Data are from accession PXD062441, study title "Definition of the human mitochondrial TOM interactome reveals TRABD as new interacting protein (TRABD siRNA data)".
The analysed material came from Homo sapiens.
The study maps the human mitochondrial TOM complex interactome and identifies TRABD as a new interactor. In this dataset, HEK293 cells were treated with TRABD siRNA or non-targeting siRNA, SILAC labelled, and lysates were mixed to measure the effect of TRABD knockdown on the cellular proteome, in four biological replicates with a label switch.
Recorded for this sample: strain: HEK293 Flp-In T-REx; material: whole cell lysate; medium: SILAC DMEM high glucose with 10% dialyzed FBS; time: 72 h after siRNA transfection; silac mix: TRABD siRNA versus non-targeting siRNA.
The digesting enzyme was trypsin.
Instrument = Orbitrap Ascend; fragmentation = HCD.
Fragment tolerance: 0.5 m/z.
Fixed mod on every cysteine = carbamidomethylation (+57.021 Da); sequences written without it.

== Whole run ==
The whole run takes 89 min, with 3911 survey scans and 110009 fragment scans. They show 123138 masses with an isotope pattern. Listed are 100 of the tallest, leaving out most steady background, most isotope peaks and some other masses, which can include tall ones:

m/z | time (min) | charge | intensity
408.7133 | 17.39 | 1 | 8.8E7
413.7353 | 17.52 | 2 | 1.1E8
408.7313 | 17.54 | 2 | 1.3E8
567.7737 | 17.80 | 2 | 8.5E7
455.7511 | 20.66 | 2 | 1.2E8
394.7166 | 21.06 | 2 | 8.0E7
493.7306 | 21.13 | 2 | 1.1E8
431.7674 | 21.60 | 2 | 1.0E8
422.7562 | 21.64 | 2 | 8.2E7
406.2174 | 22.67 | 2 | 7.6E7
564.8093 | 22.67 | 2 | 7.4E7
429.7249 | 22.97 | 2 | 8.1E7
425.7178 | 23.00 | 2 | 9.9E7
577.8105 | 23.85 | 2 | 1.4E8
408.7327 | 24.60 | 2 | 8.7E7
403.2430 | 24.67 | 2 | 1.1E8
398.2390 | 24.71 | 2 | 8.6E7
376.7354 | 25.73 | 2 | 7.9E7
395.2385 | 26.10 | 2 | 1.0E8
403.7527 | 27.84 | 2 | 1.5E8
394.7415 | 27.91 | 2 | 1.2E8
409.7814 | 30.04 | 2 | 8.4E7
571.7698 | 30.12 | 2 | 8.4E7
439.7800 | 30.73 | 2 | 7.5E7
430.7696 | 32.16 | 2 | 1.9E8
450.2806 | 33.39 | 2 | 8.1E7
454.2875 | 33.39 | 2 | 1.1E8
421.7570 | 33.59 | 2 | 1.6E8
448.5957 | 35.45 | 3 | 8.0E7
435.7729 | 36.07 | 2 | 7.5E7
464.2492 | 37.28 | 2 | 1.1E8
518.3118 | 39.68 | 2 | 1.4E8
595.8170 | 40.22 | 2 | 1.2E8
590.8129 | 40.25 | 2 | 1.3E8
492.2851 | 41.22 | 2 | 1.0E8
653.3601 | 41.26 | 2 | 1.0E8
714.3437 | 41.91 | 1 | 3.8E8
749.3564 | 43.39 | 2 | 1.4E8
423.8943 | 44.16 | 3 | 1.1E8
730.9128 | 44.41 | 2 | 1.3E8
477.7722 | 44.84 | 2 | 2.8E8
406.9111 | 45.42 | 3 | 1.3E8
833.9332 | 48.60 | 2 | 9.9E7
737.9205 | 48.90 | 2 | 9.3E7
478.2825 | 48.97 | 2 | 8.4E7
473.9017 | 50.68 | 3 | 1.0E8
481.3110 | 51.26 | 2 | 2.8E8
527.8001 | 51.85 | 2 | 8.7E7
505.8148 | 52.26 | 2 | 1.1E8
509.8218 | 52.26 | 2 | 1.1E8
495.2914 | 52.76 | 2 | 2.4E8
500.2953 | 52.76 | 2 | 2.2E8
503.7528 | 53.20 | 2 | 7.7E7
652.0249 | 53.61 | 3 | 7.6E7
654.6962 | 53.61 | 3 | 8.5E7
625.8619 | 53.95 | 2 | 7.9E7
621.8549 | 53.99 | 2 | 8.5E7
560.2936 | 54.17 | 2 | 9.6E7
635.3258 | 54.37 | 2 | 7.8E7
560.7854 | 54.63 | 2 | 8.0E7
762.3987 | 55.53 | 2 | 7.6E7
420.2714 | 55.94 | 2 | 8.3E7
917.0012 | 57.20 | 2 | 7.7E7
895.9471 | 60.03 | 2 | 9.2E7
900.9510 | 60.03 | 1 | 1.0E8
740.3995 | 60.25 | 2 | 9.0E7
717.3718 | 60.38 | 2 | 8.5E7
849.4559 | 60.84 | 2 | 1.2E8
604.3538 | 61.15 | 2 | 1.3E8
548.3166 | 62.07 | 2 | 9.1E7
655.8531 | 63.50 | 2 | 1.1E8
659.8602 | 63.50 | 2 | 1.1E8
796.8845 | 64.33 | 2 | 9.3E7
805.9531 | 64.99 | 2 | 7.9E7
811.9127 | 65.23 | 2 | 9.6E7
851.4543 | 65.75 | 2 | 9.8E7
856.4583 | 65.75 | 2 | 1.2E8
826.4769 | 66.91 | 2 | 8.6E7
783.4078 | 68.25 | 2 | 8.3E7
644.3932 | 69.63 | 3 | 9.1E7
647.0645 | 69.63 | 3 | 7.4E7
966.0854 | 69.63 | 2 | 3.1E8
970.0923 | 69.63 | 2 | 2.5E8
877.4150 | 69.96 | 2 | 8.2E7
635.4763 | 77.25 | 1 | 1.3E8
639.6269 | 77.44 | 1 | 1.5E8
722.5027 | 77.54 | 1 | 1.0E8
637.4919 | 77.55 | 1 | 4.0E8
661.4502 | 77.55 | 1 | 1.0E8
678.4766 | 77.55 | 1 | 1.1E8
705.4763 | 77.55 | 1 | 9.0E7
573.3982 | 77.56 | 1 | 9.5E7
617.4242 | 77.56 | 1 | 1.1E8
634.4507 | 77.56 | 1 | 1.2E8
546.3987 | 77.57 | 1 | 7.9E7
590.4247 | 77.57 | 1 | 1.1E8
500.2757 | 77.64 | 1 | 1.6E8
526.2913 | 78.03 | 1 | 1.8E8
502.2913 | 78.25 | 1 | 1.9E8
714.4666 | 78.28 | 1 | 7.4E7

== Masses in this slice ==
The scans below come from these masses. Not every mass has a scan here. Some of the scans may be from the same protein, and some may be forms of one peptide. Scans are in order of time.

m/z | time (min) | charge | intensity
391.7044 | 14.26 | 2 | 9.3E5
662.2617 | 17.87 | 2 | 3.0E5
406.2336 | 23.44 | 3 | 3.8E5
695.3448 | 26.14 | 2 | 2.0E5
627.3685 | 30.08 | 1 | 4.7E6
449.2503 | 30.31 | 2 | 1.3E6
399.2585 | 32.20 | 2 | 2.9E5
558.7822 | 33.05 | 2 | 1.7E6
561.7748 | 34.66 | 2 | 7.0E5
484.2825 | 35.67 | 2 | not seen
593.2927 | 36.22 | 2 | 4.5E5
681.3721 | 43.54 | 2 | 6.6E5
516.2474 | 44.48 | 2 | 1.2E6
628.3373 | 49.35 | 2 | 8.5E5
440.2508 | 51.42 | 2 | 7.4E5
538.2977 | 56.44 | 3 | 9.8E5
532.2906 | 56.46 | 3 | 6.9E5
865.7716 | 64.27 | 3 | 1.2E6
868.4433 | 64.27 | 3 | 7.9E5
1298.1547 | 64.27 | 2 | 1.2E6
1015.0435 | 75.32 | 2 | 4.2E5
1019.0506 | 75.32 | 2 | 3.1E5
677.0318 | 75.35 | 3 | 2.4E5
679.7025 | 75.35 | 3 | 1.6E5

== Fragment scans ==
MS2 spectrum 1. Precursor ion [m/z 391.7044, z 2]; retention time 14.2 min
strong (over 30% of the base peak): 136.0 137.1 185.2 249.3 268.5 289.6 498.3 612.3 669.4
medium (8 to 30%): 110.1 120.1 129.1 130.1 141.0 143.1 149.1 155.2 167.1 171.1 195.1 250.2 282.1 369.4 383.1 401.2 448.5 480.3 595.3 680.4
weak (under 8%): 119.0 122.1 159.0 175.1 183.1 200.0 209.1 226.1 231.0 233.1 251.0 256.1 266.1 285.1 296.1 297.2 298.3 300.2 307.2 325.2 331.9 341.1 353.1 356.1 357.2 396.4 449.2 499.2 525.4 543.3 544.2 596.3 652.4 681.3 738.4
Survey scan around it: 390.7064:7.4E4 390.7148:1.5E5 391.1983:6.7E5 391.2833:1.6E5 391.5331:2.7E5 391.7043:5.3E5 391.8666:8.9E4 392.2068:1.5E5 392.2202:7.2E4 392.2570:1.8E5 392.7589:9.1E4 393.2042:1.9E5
Labelled peaks: 498.3 [y4] | 669.4 [y6] | 185.2 [y1] | 612.3 [y5] | 480.3 [y4-H2O] | 143.1 [a2] | 401.2 [y3] | 171.1 [b2] | 167.1 [y1-H2O] | 282.1 [y2-H2O] | 595.3 [y5-NH3] | 300.2 [y2] | 285.1 [b3] | 499.2 [y4 isotope]
Proposed peptide: LGNPTDR(+10)
Match confidence: 99%
Alternatives: none
Source protein: Vesicle-associated membrane protein-associated protein B/C (VAPB, O95292)

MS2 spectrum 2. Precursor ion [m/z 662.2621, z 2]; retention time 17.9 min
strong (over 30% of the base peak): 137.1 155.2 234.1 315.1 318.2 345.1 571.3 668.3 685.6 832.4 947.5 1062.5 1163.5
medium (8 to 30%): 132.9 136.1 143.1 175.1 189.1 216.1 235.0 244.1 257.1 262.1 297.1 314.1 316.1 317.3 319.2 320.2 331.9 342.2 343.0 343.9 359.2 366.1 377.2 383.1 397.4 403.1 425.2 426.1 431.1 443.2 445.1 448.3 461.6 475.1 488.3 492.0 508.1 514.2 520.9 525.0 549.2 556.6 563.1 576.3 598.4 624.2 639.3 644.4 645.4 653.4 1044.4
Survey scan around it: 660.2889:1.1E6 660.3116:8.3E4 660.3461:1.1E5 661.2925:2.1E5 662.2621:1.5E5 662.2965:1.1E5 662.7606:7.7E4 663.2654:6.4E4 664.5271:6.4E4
Labelled peaks: 1062.5 [y9] | 315.1 [y2] | 832.4 [y7] | 571.3 [y5] | 234.1 [a2] | 137.1 [y1-H2O] | 668.3 [y6-NH3] | 947.5 [y8] | 155.2 [y1] | 1163.5 [y10] | 443.2 [y3] | 425.2 [y3-H2O] | 262.1 [b2] | 297.1 [y2-H2O] | 514.2 [y4] | 653.4 [parent-H2O++] | 359.2 [b3-H2O] | 244.1 [b2-H2O] | 377.2 [b3] | 1044.4 [y9-H2O] | 639.3 [b5]
Proposed peptide: CTDDFNGAQCK(+8)
Match confidence: 99%
Alternatives: none
Source protein: 26S proteasome regulatory subunit 6A (PSMC3, P17980)

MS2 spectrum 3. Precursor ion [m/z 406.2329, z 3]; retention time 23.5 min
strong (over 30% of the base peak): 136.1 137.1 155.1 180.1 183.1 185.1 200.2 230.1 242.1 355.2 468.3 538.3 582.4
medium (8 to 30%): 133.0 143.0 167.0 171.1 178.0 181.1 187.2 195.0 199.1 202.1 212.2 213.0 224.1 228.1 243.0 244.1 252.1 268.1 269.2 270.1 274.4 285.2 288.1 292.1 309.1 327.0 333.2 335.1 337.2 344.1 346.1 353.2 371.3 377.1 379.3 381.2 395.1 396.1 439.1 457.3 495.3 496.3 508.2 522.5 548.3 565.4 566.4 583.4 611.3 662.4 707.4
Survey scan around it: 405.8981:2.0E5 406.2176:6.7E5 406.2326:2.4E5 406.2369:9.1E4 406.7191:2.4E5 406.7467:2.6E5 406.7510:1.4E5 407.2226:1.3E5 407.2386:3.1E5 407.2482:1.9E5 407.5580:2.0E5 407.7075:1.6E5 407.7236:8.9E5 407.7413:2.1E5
Labelled peaks: 137.1 [y1-H2O] | 538.3 [y5] | 200.2 [a2] | 155.1 [y1] | 269.2 [y2] | 381.2 [y7++] | 495.3 [y9++] | 228.1 [b2]
Proposed peptide: NILDSK(+8)PTANK(+8)
Match confidence: 99%
Alternatives: none
Source protein: Coronin-1C (CORO1C, Q9ULV4)

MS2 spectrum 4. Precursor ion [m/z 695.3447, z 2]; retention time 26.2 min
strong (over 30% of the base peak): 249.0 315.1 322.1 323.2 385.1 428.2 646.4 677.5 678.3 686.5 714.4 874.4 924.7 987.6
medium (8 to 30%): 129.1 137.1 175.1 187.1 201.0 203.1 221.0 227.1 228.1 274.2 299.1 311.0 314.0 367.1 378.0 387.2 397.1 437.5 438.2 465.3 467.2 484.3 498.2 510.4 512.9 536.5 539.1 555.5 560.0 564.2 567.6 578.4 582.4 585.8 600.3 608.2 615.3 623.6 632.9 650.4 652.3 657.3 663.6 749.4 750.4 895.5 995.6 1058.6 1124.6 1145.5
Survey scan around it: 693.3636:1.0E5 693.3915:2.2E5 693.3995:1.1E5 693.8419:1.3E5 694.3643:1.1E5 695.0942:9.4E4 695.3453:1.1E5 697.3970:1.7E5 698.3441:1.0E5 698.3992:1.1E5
Labelled peaks: 686.5 [parent-H2O++] | 249.0 [b2-NH3] | 924.7 [y9] | 137.1 [y1-H2O] | 652.3 [b6] | 995.6 [y10] | 397.1 [y4] | 623.6 [y6] | 378.0 [b3-NH3] | 510.4 [y5] | 564.2 [b5-NH3] | 367.1 [a3] | 438.2 [a4] | 1124.6 [y11]
Proposed peptide: QHEADADLINAGK(+8)
Match confidence: 99%
Alternatives: none
Source protein: Succinyl-CoA:3-ketoacid coenzyme A transferase 1, mitochondrial (OXCT1, P55809)

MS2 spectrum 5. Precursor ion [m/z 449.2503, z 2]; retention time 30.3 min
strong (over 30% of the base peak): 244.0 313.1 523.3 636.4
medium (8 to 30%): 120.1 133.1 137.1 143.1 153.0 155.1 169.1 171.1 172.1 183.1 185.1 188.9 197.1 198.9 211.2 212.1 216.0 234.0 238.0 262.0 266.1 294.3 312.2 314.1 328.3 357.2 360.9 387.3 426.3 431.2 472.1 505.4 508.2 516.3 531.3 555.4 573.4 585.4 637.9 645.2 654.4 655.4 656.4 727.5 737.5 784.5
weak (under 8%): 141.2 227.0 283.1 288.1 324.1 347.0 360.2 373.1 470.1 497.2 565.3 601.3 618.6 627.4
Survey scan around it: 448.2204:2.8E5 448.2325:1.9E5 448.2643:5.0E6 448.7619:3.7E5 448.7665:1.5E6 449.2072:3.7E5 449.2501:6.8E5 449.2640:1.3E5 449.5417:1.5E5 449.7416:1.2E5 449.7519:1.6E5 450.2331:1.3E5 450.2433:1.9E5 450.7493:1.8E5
Labelled peaks: 523.3 [y5] | 313.1 [y3] | 636.4 [y6] | 244.0 [b2-H2O] | 262.0 [b2] | 137.1 [y1-H2O] | 234.0 [a2] | 357.2 [b3-H2O] | 212.1 [y2] | 426.3 [y4] | 133.1 [a1] | 737.5 [y7] | 472.1 [b4] | 155.1 [y1] | 585.4 [b5] | 360.2 [y7-H2O++] | 347.0 [a3]
Proposed peptide: CTLPLTGK(+8)
Match confidence: 99%
Alternatives: none
Source protein: Succinyl-CoA:3-ketoacid coenzyme A transferase 1, mitochondrial (OXCT1, P55809)

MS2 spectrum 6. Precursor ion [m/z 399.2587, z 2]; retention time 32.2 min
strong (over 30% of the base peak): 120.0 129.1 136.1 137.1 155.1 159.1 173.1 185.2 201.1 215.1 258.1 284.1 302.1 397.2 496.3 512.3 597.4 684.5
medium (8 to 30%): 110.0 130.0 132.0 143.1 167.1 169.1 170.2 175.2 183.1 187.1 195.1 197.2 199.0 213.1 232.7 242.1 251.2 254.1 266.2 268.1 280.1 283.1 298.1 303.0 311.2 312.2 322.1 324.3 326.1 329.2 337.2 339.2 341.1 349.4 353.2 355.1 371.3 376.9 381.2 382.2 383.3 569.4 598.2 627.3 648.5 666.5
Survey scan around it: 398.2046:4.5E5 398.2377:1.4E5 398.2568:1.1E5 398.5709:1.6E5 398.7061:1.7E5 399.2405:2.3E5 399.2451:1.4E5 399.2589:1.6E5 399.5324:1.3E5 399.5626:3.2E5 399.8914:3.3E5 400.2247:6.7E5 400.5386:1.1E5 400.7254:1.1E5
Labelled peaks: 185.2 [y1] | 684.5 [y6] | 397.2 [y3] | 201.1 [b2] | 173.1 [a2] | 597.4 [y5] | 496.3 [y4] | 302.1 [b3] | 284.1 [y2] | 266.2 [y2-H2O] | 167.1 [y1-H2O] | 183.1 [b2-H2O]
Proposed peptide: LSTVLVR(+10)
Match confidence: 99%
Alternatives: none
Source protein: Rho guanine nucleotide exchange factor 12 (ARHGEF12, Q9NZN5)

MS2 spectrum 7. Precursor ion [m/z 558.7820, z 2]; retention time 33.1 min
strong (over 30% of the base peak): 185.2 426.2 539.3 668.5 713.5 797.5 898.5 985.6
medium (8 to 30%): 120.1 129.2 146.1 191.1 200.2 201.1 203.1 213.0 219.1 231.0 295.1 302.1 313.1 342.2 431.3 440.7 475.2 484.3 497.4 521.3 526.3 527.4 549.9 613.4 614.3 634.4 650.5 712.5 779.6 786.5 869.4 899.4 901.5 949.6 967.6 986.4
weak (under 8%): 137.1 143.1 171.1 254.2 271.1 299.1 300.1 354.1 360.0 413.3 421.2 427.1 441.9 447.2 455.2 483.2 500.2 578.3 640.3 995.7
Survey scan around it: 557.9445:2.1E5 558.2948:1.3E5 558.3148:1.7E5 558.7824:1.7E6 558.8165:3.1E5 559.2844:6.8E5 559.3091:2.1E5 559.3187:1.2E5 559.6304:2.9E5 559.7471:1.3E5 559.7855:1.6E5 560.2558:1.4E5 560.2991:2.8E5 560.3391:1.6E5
Labelled peaks: 985.6 [y8] | 668.5 [y5] | 898.5 [y7] | 797.5 [y6] | 539.3 [y4] | 426.2 [y3] | 185.2 [y1] | 191.1 [a2] | 313.1 [y2] | 219.1 [b2] | 302.1 [b3-H2O] | 549.9 [parent-H2O++] | 899.4 [y7 isotope] | 986.4 [y8 isotope] | 786.5 [b7-H2O] | 578.3 [b5] | 421.2 [a4] | 427.1 [y3 isotope]
Proposed peptide: MSTEEIIQR(+10)
Match confidence: 99%
Alternatives: none
Source protein: 26S proteasome regulatory subunit 6A (PSMC3, P17980)

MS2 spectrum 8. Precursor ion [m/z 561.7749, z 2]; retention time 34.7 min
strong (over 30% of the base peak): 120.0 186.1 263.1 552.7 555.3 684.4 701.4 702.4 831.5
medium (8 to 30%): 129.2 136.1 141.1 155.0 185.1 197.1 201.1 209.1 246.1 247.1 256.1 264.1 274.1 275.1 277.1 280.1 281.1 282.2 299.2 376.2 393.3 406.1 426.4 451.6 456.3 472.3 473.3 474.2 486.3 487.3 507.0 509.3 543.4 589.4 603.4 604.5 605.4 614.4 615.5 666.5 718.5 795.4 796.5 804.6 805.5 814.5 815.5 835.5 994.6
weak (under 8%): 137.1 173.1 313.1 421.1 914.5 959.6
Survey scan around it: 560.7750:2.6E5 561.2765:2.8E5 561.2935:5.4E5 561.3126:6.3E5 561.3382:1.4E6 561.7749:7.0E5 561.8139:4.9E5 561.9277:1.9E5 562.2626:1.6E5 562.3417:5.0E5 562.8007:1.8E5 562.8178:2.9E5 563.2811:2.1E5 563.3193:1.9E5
Labelled peaks: 831.5 [y6] | 552.7 [parent-H2O++] | 684.4 [y5] | 120.0 [imm F] | 555.3 [y4] | 136.1 [imm Y] | 185.1 [y1] | 274.1 [b2-H2O] | 426.4 [y3] | 994.6 [y7] | 421.1 [b3-H2O] | 313.1 [y2]
Proposed peptide: QYFEEIQR(+10)
Match confidence: 99%
Alternatives: none
Source protein: Nuclear receptor coactivator 5 (NCOA5, Q9HCD5)

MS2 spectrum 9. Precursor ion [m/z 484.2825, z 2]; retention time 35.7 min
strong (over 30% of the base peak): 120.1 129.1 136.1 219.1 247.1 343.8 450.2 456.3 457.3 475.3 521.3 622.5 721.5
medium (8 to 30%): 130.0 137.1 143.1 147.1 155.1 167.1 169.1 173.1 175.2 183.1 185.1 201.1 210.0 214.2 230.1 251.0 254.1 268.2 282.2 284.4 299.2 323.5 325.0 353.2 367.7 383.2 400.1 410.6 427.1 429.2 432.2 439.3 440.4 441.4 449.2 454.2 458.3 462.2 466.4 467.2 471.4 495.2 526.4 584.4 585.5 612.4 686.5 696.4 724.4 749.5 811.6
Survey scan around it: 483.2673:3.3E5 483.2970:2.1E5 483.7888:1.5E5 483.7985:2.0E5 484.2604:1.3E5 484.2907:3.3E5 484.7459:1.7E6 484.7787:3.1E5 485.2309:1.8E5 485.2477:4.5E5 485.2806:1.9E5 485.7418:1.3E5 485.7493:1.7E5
Labelled peaks: 622.5 [y6] | 721.5 [y7] | 219.1 [a2] | 450.2 [y4] | 521.3 [y5] | 247.1 [b2] | 475.3 [parent-H2O++] | 185.1 [y1] | 167.1 [y1-H2O] | 353.2 [y3]
Proposed peptide: FVVTAPPAR(+10)
Match confidence: 99%
Alternatives: none
Source protein: CGG triplet repeat-binding protein 1 (CGGBP1, Q9UFW8)

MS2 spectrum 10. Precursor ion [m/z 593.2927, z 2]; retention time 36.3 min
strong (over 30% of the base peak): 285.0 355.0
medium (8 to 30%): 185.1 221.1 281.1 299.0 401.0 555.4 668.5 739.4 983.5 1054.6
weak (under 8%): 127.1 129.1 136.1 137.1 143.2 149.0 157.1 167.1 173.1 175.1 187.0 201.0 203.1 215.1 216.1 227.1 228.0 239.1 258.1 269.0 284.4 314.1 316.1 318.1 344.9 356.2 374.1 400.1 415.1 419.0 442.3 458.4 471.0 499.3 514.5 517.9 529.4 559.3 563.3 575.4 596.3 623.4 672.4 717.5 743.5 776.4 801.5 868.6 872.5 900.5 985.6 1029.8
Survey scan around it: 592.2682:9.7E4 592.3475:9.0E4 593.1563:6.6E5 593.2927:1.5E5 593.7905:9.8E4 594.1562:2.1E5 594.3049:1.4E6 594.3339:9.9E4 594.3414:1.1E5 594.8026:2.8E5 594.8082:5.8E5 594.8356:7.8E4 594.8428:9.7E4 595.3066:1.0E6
Labelled peaks: 983.5 [y8] | 555.4 [y4] | 1054.6 [y9] | 668.5 [y5] | 739.4 [y6] | 185.1 [y1 or b2-H2O] | 868.6 [y7] | 175.1 [a2] | 442.3 [y3] | 872.5 [b8] | 318.1 [b3] | 203.1 [b2]
Proposed peptide: MADEAILQER(+10)
Match confidence: 99%
Alternatives: none
Source protein: Nuclear receptor coactivator 5 (NCOA5, Q9HCD5)

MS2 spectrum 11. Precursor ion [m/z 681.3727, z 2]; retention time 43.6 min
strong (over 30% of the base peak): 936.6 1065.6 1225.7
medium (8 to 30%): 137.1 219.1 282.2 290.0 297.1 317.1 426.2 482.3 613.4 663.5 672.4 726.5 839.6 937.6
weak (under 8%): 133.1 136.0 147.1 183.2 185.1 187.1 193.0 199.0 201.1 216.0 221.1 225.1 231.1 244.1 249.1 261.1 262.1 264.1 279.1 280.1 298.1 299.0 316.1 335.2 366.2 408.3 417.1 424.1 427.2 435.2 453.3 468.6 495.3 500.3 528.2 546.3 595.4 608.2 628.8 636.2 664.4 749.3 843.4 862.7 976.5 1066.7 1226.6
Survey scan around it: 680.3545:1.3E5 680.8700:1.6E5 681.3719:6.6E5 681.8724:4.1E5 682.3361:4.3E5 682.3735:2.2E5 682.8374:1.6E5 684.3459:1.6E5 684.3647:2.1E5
Labelled peaks: 936.6 [y8] | 1225.7 [y10] | 1065.6 [y9] | 613.4 [y5] | 726.5 [y6] | 672.4 [parent-H2O++] | 937.6 [y8 isotope] | 482.3 [y4] | 282.2 [y2] | 426.2 [b3] | 297.1 [b2] | 839.6 [y7] | 280.1 [b2-NH3] | 636.2 [b5] | 408.3 [b3-H2O] | 264.1 [y2-H2O] | 1226.6 [y10 isotope] | 279.1 [b2-H2O] | 185.1 [y1] | 595.4 [y5-H2O] | 1066.7 [y9 isotope] | 495.3 [a4] | 749.3 [b6] | 427.2 [b3 isotope]
Proposed peptide: K(+8)CEPIIMTVPR(+10)
Match confidence: 99%
Alternatives: none
Source protein: Coronin-1C (CORO1C, Q9ULV4) (or a close relative)

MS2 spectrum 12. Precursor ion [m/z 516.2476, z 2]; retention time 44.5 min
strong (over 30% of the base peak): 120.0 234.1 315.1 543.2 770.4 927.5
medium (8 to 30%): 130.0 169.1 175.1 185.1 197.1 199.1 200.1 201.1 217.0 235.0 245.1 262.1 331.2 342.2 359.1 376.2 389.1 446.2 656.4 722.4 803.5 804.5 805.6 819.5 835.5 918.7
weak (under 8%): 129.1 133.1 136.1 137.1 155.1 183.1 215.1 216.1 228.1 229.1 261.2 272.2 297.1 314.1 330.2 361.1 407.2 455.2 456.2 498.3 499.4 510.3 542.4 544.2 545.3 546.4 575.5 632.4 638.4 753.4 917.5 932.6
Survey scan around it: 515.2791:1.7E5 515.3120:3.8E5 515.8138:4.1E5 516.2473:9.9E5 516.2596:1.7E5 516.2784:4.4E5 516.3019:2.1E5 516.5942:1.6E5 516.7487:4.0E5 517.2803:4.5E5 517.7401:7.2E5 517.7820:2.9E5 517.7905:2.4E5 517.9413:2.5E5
Labelled peaks: 543.2 [y4] | 234.1 [a2] | 120.0 [imm F] | 315.1 [y2] | 770.4 [y6] | 262.1 [b2] | 656.4 [y5] | 245.1 [b2-NH3] | 376.2 [b3] | 446.2 [y3] | 359.1 [b3-NH3] | 272.2 [y4++] | 137.1 [y1-H2O] | 917.5 [y7] | 155.1 [y1] | 297.1 [y2-H2O] | 753.4 [y6-NH3] | 544.2 [y4 isotope]
Proposed peptide: NFNLPMCK(+8)
Match confidence: 99%
Alternatives: none
Source protein: Succinyl-CoA:3-ketoacid coenzyme A transferase 1, mitochondrial (OXCT1, P55809)

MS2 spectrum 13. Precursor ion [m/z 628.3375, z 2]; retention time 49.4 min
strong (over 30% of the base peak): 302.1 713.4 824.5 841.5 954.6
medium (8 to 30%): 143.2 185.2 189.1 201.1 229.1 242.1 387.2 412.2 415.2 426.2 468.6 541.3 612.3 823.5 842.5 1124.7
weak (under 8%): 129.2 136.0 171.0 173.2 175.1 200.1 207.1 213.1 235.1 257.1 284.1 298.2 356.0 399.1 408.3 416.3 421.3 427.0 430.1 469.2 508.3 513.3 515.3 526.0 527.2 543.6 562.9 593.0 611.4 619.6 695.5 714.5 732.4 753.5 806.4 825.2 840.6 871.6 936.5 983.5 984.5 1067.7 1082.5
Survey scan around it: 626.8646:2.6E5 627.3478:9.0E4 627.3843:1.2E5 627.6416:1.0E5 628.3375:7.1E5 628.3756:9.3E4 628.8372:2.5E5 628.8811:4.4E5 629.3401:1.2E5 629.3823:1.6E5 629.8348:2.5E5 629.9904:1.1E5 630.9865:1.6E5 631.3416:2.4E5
Labelled peaks: 841.5 [y7] | 713.4 [y6] | 302.1 [b3] | 824.5 [y7-NH3] | 954.6 [y8] | 189.1 [b2] | 612.3 [y5] | 823.5 [y7-H2O] | 426.2 [y3] | 1124.7 [y10] | 541.3 [y4] | 387.2 [a4] | 185.2 [y1] | 412.2 [y7-H2O++] | 415.2 [b4] | 842.5 [y7 isotope] | 298.2 [y2] | 284.1 [b3-H2O] | 695.5 [y6-H2O] | 421.3 [y7++] | 714.5 [y6 isotope] | 515.3 [a5] | 408.3 [y3-H2O] | 1067.7 [y9] | 936.5 [y8-H2O] | 562.9 [y10++] | 171.0 [b2-H2O]
Proposed peptide: MGLIQTADQLR(+10)
Match confidence: 99%
Alternatives: none
Source protein: Tyrosine-protein phosphatase non-receptor type 1 (PTPN1, P18031)

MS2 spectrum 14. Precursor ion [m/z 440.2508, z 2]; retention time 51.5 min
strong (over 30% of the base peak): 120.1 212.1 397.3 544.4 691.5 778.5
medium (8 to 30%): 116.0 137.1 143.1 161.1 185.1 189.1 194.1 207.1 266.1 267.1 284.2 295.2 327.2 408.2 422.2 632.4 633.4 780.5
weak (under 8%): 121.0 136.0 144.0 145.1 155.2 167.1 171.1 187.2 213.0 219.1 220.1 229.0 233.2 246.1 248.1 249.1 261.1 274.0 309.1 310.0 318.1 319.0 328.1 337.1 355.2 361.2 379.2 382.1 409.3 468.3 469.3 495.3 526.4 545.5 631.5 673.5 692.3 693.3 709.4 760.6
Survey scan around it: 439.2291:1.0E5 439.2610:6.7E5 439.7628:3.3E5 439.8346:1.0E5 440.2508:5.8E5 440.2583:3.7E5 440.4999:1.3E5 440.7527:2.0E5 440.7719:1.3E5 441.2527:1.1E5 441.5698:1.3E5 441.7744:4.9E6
Labelled peaks: 691.5 [y5] | 544.4 [y4] | 120.1 [imm F] | 397.3 [y3] | 778.5 [y6] | 161.1 [a2] | 185.1 [y1] | 189.1 [b2] | 267.1 [y2-NH3] | 284.2 [y2] | 318.1 [b3-H2O] | 171.1 [b2-H2O] | 167.1 [y1-H2O] | 526.4 [y4-H2O] | 673.5 [y5-H2O] | 692.3 [y5 isotope] | 545.5 [y4 isotope]
Proposed peptide: TSFFLVR(+10)
Match confidence: 99%
Alternatives: none
Source protein: ATP-dependent RNA helicase DDX54 (DDX54, Q8TDD1)

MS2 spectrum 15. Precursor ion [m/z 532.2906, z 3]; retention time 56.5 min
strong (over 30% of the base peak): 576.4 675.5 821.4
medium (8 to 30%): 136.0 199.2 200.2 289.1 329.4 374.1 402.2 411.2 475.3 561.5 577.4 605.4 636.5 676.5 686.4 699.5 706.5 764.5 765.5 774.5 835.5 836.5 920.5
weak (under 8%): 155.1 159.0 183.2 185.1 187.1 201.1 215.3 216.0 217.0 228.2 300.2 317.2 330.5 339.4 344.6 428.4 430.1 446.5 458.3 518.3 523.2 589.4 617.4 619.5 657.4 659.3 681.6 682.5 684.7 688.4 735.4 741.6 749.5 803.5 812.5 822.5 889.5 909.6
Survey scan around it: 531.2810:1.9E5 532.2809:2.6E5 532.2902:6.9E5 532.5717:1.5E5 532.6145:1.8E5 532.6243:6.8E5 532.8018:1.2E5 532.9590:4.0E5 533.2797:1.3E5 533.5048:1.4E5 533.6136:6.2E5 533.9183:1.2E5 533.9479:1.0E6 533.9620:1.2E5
Labelled peaks: 821.4 [b7] | 576.4 [y5] | 675.5 [y6] | 920.5 [b8] | 475.3 [y4] | 605.4 [b5] | 411.2 [b7++] | 774.5 [y7] | 676.5 [y6 isotope] | 374.1 [y3] | 706.5 [b6] | 688.4 [b6-H2O] | 889.5 [y8] | 822.5 [b7 isotope] | 657.4 [y6-H2O]
Proposed peptide: FRGPFTDVVTTNLK
Match confidence: 99%
Alternatives: none
Source protein: Vesicle-associated membrane protein-associated protein B/C (VAPB, O95292)

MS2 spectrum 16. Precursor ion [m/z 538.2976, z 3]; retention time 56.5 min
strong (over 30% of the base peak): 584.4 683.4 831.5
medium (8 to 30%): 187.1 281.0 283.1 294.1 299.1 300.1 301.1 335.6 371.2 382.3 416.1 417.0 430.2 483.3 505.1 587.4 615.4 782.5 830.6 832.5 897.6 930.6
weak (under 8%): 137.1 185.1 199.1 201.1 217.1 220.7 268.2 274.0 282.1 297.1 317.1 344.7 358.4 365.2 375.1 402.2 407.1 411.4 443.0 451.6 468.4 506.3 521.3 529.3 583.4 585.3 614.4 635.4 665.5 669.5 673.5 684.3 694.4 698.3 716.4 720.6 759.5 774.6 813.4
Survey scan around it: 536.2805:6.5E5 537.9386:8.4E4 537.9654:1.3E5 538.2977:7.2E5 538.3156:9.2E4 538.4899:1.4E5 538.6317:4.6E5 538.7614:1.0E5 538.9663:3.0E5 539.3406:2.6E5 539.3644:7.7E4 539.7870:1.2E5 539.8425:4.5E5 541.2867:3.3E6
Labelled peaks: 831.5 [b7] | 584.4 [y5] | 683.4 [y6] | 930.6 [b8] | 615.4 [b5] | 483.3 [y4] | 416.1 [b7++] | 897.6 [y8] | 587.4 [a5] | 832.5 [b7 isotope] | 782.5 [y7] | 382.3 [y3] | 371.2 [b3] | 585.3 [y5 isotope] | 268.2 [y2] | 698.3 [b6-H2O] | 684.3 [y6 isotope] | 813.4 [b7-H2O] | 665.5 [y6-H2O] | 673.5 [b12++] | 716.4 [b6] | 468.4 [b4]
Proposed peptide: FR(+10)GPFTDVVTTNLK(+8)
Match confidence: 99%
Alternatives: none
Source protein: Vesicle-associated membrane protein-associated protein B/C (VAPB, O95292)

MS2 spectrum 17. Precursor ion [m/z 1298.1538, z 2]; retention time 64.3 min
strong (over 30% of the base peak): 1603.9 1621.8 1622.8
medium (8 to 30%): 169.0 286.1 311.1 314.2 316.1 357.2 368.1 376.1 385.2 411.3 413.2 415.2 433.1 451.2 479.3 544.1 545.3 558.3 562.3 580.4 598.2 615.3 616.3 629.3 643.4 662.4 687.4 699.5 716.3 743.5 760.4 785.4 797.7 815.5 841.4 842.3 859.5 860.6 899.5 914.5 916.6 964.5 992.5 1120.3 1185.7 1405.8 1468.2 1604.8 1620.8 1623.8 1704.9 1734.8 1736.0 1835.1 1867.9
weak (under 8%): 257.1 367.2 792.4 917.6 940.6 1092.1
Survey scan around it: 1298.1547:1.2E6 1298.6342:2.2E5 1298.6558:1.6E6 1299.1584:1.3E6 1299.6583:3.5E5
Labelled peaks: 1603.9 [y16] | 385.2 [a6] | 1704.9 [y17] | 314.2 [b5] | 1867.9 [y18] | 1185.7 [y12] | 914.5 [y9] | 413.2 [b6] | 815.5 [y8] | 1405.8 [y14] | 357.2 [y3] | 687.4 [y7] | 558.3 [y6] | 169.0 [b3-NH3] | 286.1 [a5] | 992.5 [b11] | 1604.8 [y16 isotope] | 964.5 [a11] | 1092.1 [y21++] | 257.1 [b4]
Proposed peptide: AGGAGVPAFYTPTGYGTLVQEGGSPIK
Match confidence: 99%
Alternatives: none
Source protein: Succinyl-CoA:3-ketoacid coenzyme A transferase 1, mitochondrial (OXCT1, P55809)

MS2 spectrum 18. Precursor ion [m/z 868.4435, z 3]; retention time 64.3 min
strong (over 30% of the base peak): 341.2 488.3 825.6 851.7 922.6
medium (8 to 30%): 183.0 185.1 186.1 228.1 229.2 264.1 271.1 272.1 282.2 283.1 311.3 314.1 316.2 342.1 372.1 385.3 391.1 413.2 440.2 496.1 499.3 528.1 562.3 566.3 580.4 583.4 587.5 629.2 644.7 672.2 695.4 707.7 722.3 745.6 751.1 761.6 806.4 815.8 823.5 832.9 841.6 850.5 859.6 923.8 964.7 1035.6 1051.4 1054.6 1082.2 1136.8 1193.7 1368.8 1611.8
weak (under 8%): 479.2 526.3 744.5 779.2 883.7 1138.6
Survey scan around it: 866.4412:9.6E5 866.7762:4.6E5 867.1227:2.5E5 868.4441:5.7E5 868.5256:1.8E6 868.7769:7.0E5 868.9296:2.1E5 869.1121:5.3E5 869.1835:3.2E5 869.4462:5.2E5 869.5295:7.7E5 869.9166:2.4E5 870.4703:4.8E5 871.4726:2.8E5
Against scan 17, this peptide measures about 8.02 Da heavier. Recurring here: scan 17's b5 and b6. Moved by the same mass: that scan's y6 to 566.3, y7 to 695.4, y8 to 823.5, y9 to 922.6, y12 to 1193.7.
Labelled peaks: 922.6 [y9] | 806.4 [y16++ or y8-NH3] | 823.5 [y8] | 1193.7 [y12] | 385.3 [a6] | 1611.8 [y16] | 314.1 [b5] | 413.2 [b6] | 695.4 [y7] | 1035.6 [y10] | 1136.8 [y11 or y22-H2O++] | 841.6 [b18++] | 566.3 [y6] | 923.8 [y9 isotope] | 707.7 [y14++]
Proposed peptide: AGGAGVPAFYTPTGYGTLVQEGGSPIK(+8)
Match confidence: 99%
Alternatives: none
Source protein: Succinyl-CoA:3-ketoacid coenzyme A transferase 1, mitochondrial (OXCT1, P55809)

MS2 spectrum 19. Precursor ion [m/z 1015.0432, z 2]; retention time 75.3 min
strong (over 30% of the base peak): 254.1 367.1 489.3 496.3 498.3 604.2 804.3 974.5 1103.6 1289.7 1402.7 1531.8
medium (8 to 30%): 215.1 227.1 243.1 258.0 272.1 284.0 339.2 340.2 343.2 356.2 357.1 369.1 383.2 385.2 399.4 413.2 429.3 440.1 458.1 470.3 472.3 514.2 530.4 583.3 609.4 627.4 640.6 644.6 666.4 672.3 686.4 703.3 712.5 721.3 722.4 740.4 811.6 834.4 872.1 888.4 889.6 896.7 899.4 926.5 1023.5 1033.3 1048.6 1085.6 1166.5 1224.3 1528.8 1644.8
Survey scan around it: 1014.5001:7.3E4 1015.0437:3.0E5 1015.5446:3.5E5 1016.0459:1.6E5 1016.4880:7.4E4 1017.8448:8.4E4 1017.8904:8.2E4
Labelled peaks: 1289.7 [y11] | 1103.6 [y10] | 974.5 [y9] | 804.3 [y7] | 254.1 [b3-H2O] | 1531.8 [y13] | 1402.7 [y12] | 367.1 [b4-H2O] | 604.2 [y5] | 498.3 [b5] | 489.3 [y4] | 740.4 [b7] | 385.2 [b4] | 1644.8 [y14] | 712.5 [a7] | 272.1 [b3] | 703.3 [y6] | 627.4 [b6] | 609.4 [b6-H2O] | 356.2 [y3-H2O] | 1085.6 [y10-H2O] | 926.5 [b8] | 470.3 [a5] | 686.4 [y6-NH3] | 472.3 [y4-NH3]
Proposed peptide: GLTLIELWEGLTVDDVQK
Match confidence: 99%
Alternatives: none
Source protein: Succinyl-CoA:3-ketoacid coenzyme A transferase 1, mitochondrial (OXCT1, P55809)

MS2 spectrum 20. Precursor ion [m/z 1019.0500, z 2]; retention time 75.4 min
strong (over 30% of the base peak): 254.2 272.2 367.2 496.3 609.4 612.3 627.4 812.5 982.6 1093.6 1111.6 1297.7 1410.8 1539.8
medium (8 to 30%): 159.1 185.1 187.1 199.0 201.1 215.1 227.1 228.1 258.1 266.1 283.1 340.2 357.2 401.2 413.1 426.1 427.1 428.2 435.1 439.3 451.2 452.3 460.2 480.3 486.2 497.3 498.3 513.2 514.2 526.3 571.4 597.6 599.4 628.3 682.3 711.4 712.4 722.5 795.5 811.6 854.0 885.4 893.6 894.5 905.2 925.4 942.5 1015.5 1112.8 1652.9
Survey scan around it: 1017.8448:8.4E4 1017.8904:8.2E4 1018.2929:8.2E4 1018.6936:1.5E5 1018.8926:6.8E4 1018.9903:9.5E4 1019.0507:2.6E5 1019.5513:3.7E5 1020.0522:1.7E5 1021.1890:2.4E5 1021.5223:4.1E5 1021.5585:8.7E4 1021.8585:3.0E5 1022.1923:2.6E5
Compared with scan 19, this peptide measures about 8.01 Da heavier. Shared peaks include scan 19's b3, b5 and b6. Shifted by that mass: scan 19's y4 to 497.3, y5 to 612.3, y6 to 711.4, y7 to 812.5, y9 to 982.6.
Labelled peaks: 1297.7 [y11] | 1111.6 [y10] | 982.6 [y9] | 812.5 [y7] | 1539.8 [y13] | 254.2 [b3-H2O] | 272.2 [b3] | 367.2 [b4-H2O] | 612.3 [y5] | 627.4 [b6] | 1410.8 [y12] | 609.4 [b6-H2O] | 711.4 [y6] | 497.3 [y4] | 599.4 [a6] | 283.1 [y2] | 925.4 [y8] | 722.5 [b7-H2O] | 1652.9 [y14] | 498.3 [b5] | 1112.8 [y10 isotope] | 159.1 [imm W] | 628.3 [b6 isotope] | 480.3 [y4-NH3 or b5-H2O] | 266.1 [y2-NH3]
Proposed peptide: GLTLIELWEGLTVDDVQK(+8)
Match confidence: 99%
Alternatives: none
Source protein: Succinyl-CoA:3-ketoacid coenzyme A transferase 1, mitochondrial (OXCT1, P55809)

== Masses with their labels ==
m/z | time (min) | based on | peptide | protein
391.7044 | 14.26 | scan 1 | LGNPTDR(+10) | VAPB
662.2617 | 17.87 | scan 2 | CTDDFNGAQCK(+8) | PSMC3
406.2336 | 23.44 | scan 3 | NILDSK(+8)PTANK(+8) | CORO1C
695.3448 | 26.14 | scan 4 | QHEADADLINAGK(+8) | OXCT1
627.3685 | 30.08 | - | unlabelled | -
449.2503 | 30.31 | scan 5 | CTLPLTGK(+8) | OXCT1
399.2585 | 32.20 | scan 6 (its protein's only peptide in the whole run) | LSTVLVR(+10) | ARHGEF12 (rests on one peptide)
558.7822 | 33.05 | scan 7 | MSTEEIIQR(+10) | PSMC3
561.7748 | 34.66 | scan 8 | QYFEEIQR(+10) | NCOA5
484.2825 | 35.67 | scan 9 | FVVTAPPAR(+10) | CGGBP1
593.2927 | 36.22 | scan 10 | MADEAILQER(+10) | NCOA5
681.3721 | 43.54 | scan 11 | K(+8)CEPIIMTVPR(+10) | CORO1C (or a close relative)
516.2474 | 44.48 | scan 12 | NFNLPMCK(+8) | OXCT1
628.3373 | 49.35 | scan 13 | MGLIQTADQLR(+10) | PTPN1
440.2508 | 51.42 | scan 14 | TSFFLVR(+10) | DDX54
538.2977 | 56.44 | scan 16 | FR(+10)GPFTDVVTTNLK(+8) | VAPB
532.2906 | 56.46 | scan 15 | FRGPFTDVVTTNLK | VAPB
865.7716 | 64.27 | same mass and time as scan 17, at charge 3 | AGGAGVPAFYTPTGYGTLVQEGGSPIK | OXCT1
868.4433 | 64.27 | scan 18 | AGGAGVPAFYTPTGYGTLVQEGGSPIK(+8) | OXCT1
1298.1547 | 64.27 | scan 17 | AGGAGVPAFYTPTGYGTLVQEGGSPIK | OXCT1
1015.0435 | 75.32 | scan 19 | GLTLIELWEGLTVDDVQK | OXCT1
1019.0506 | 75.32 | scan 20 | GLTLIELWEGLTVDDVQK(+8) | OXCT1
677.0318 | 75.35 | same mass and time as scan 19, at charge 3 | GLTLIELWEGLTVDDVQK | OXCT1
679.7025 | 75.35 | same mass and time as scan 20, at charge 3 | GLTLIELWEGLTVDDVQK(+8) | OXCT1

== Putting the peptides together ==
- Scans 1, 15 and 16: 2 peptides of Vesicle-associated membrane protein-associated protein B/C (VAPB, O95292). These scans cover residues 18-38 of its 243 residues.
- Scans 2 and 7: 2 peptides of 26S proteasome regulatory subunit 6A (PSMC3, P17980). These scans cover residues 36-44 and 387-397 of its 439 residues.
- Scans 3 and 11: 2 peptides of Coronin-1C (CORO1C, Q9ULV4). These scans cover residues 342-352 and 408-418 of its 474 residues. 1 of the peptides could also come from a close relative.
- Scans 4, 5, 12, 17, 18, 19 and 20: 5 peptides of Succinyl-CoA:3-ketoacid coenzyme A transferase 1, mitochondrial (OXCT1, P55809). These scans cover residues 147-173, 229-236, 356-368, 456-463 and 483-500 of its 520 residues.
- Scans 8 and 10: 2 peptides of Nuclear receptor coactivator 5 (NCOA5, Q9HCD5). These scans cover residues 183-190 and 316-325 of its 579 residues.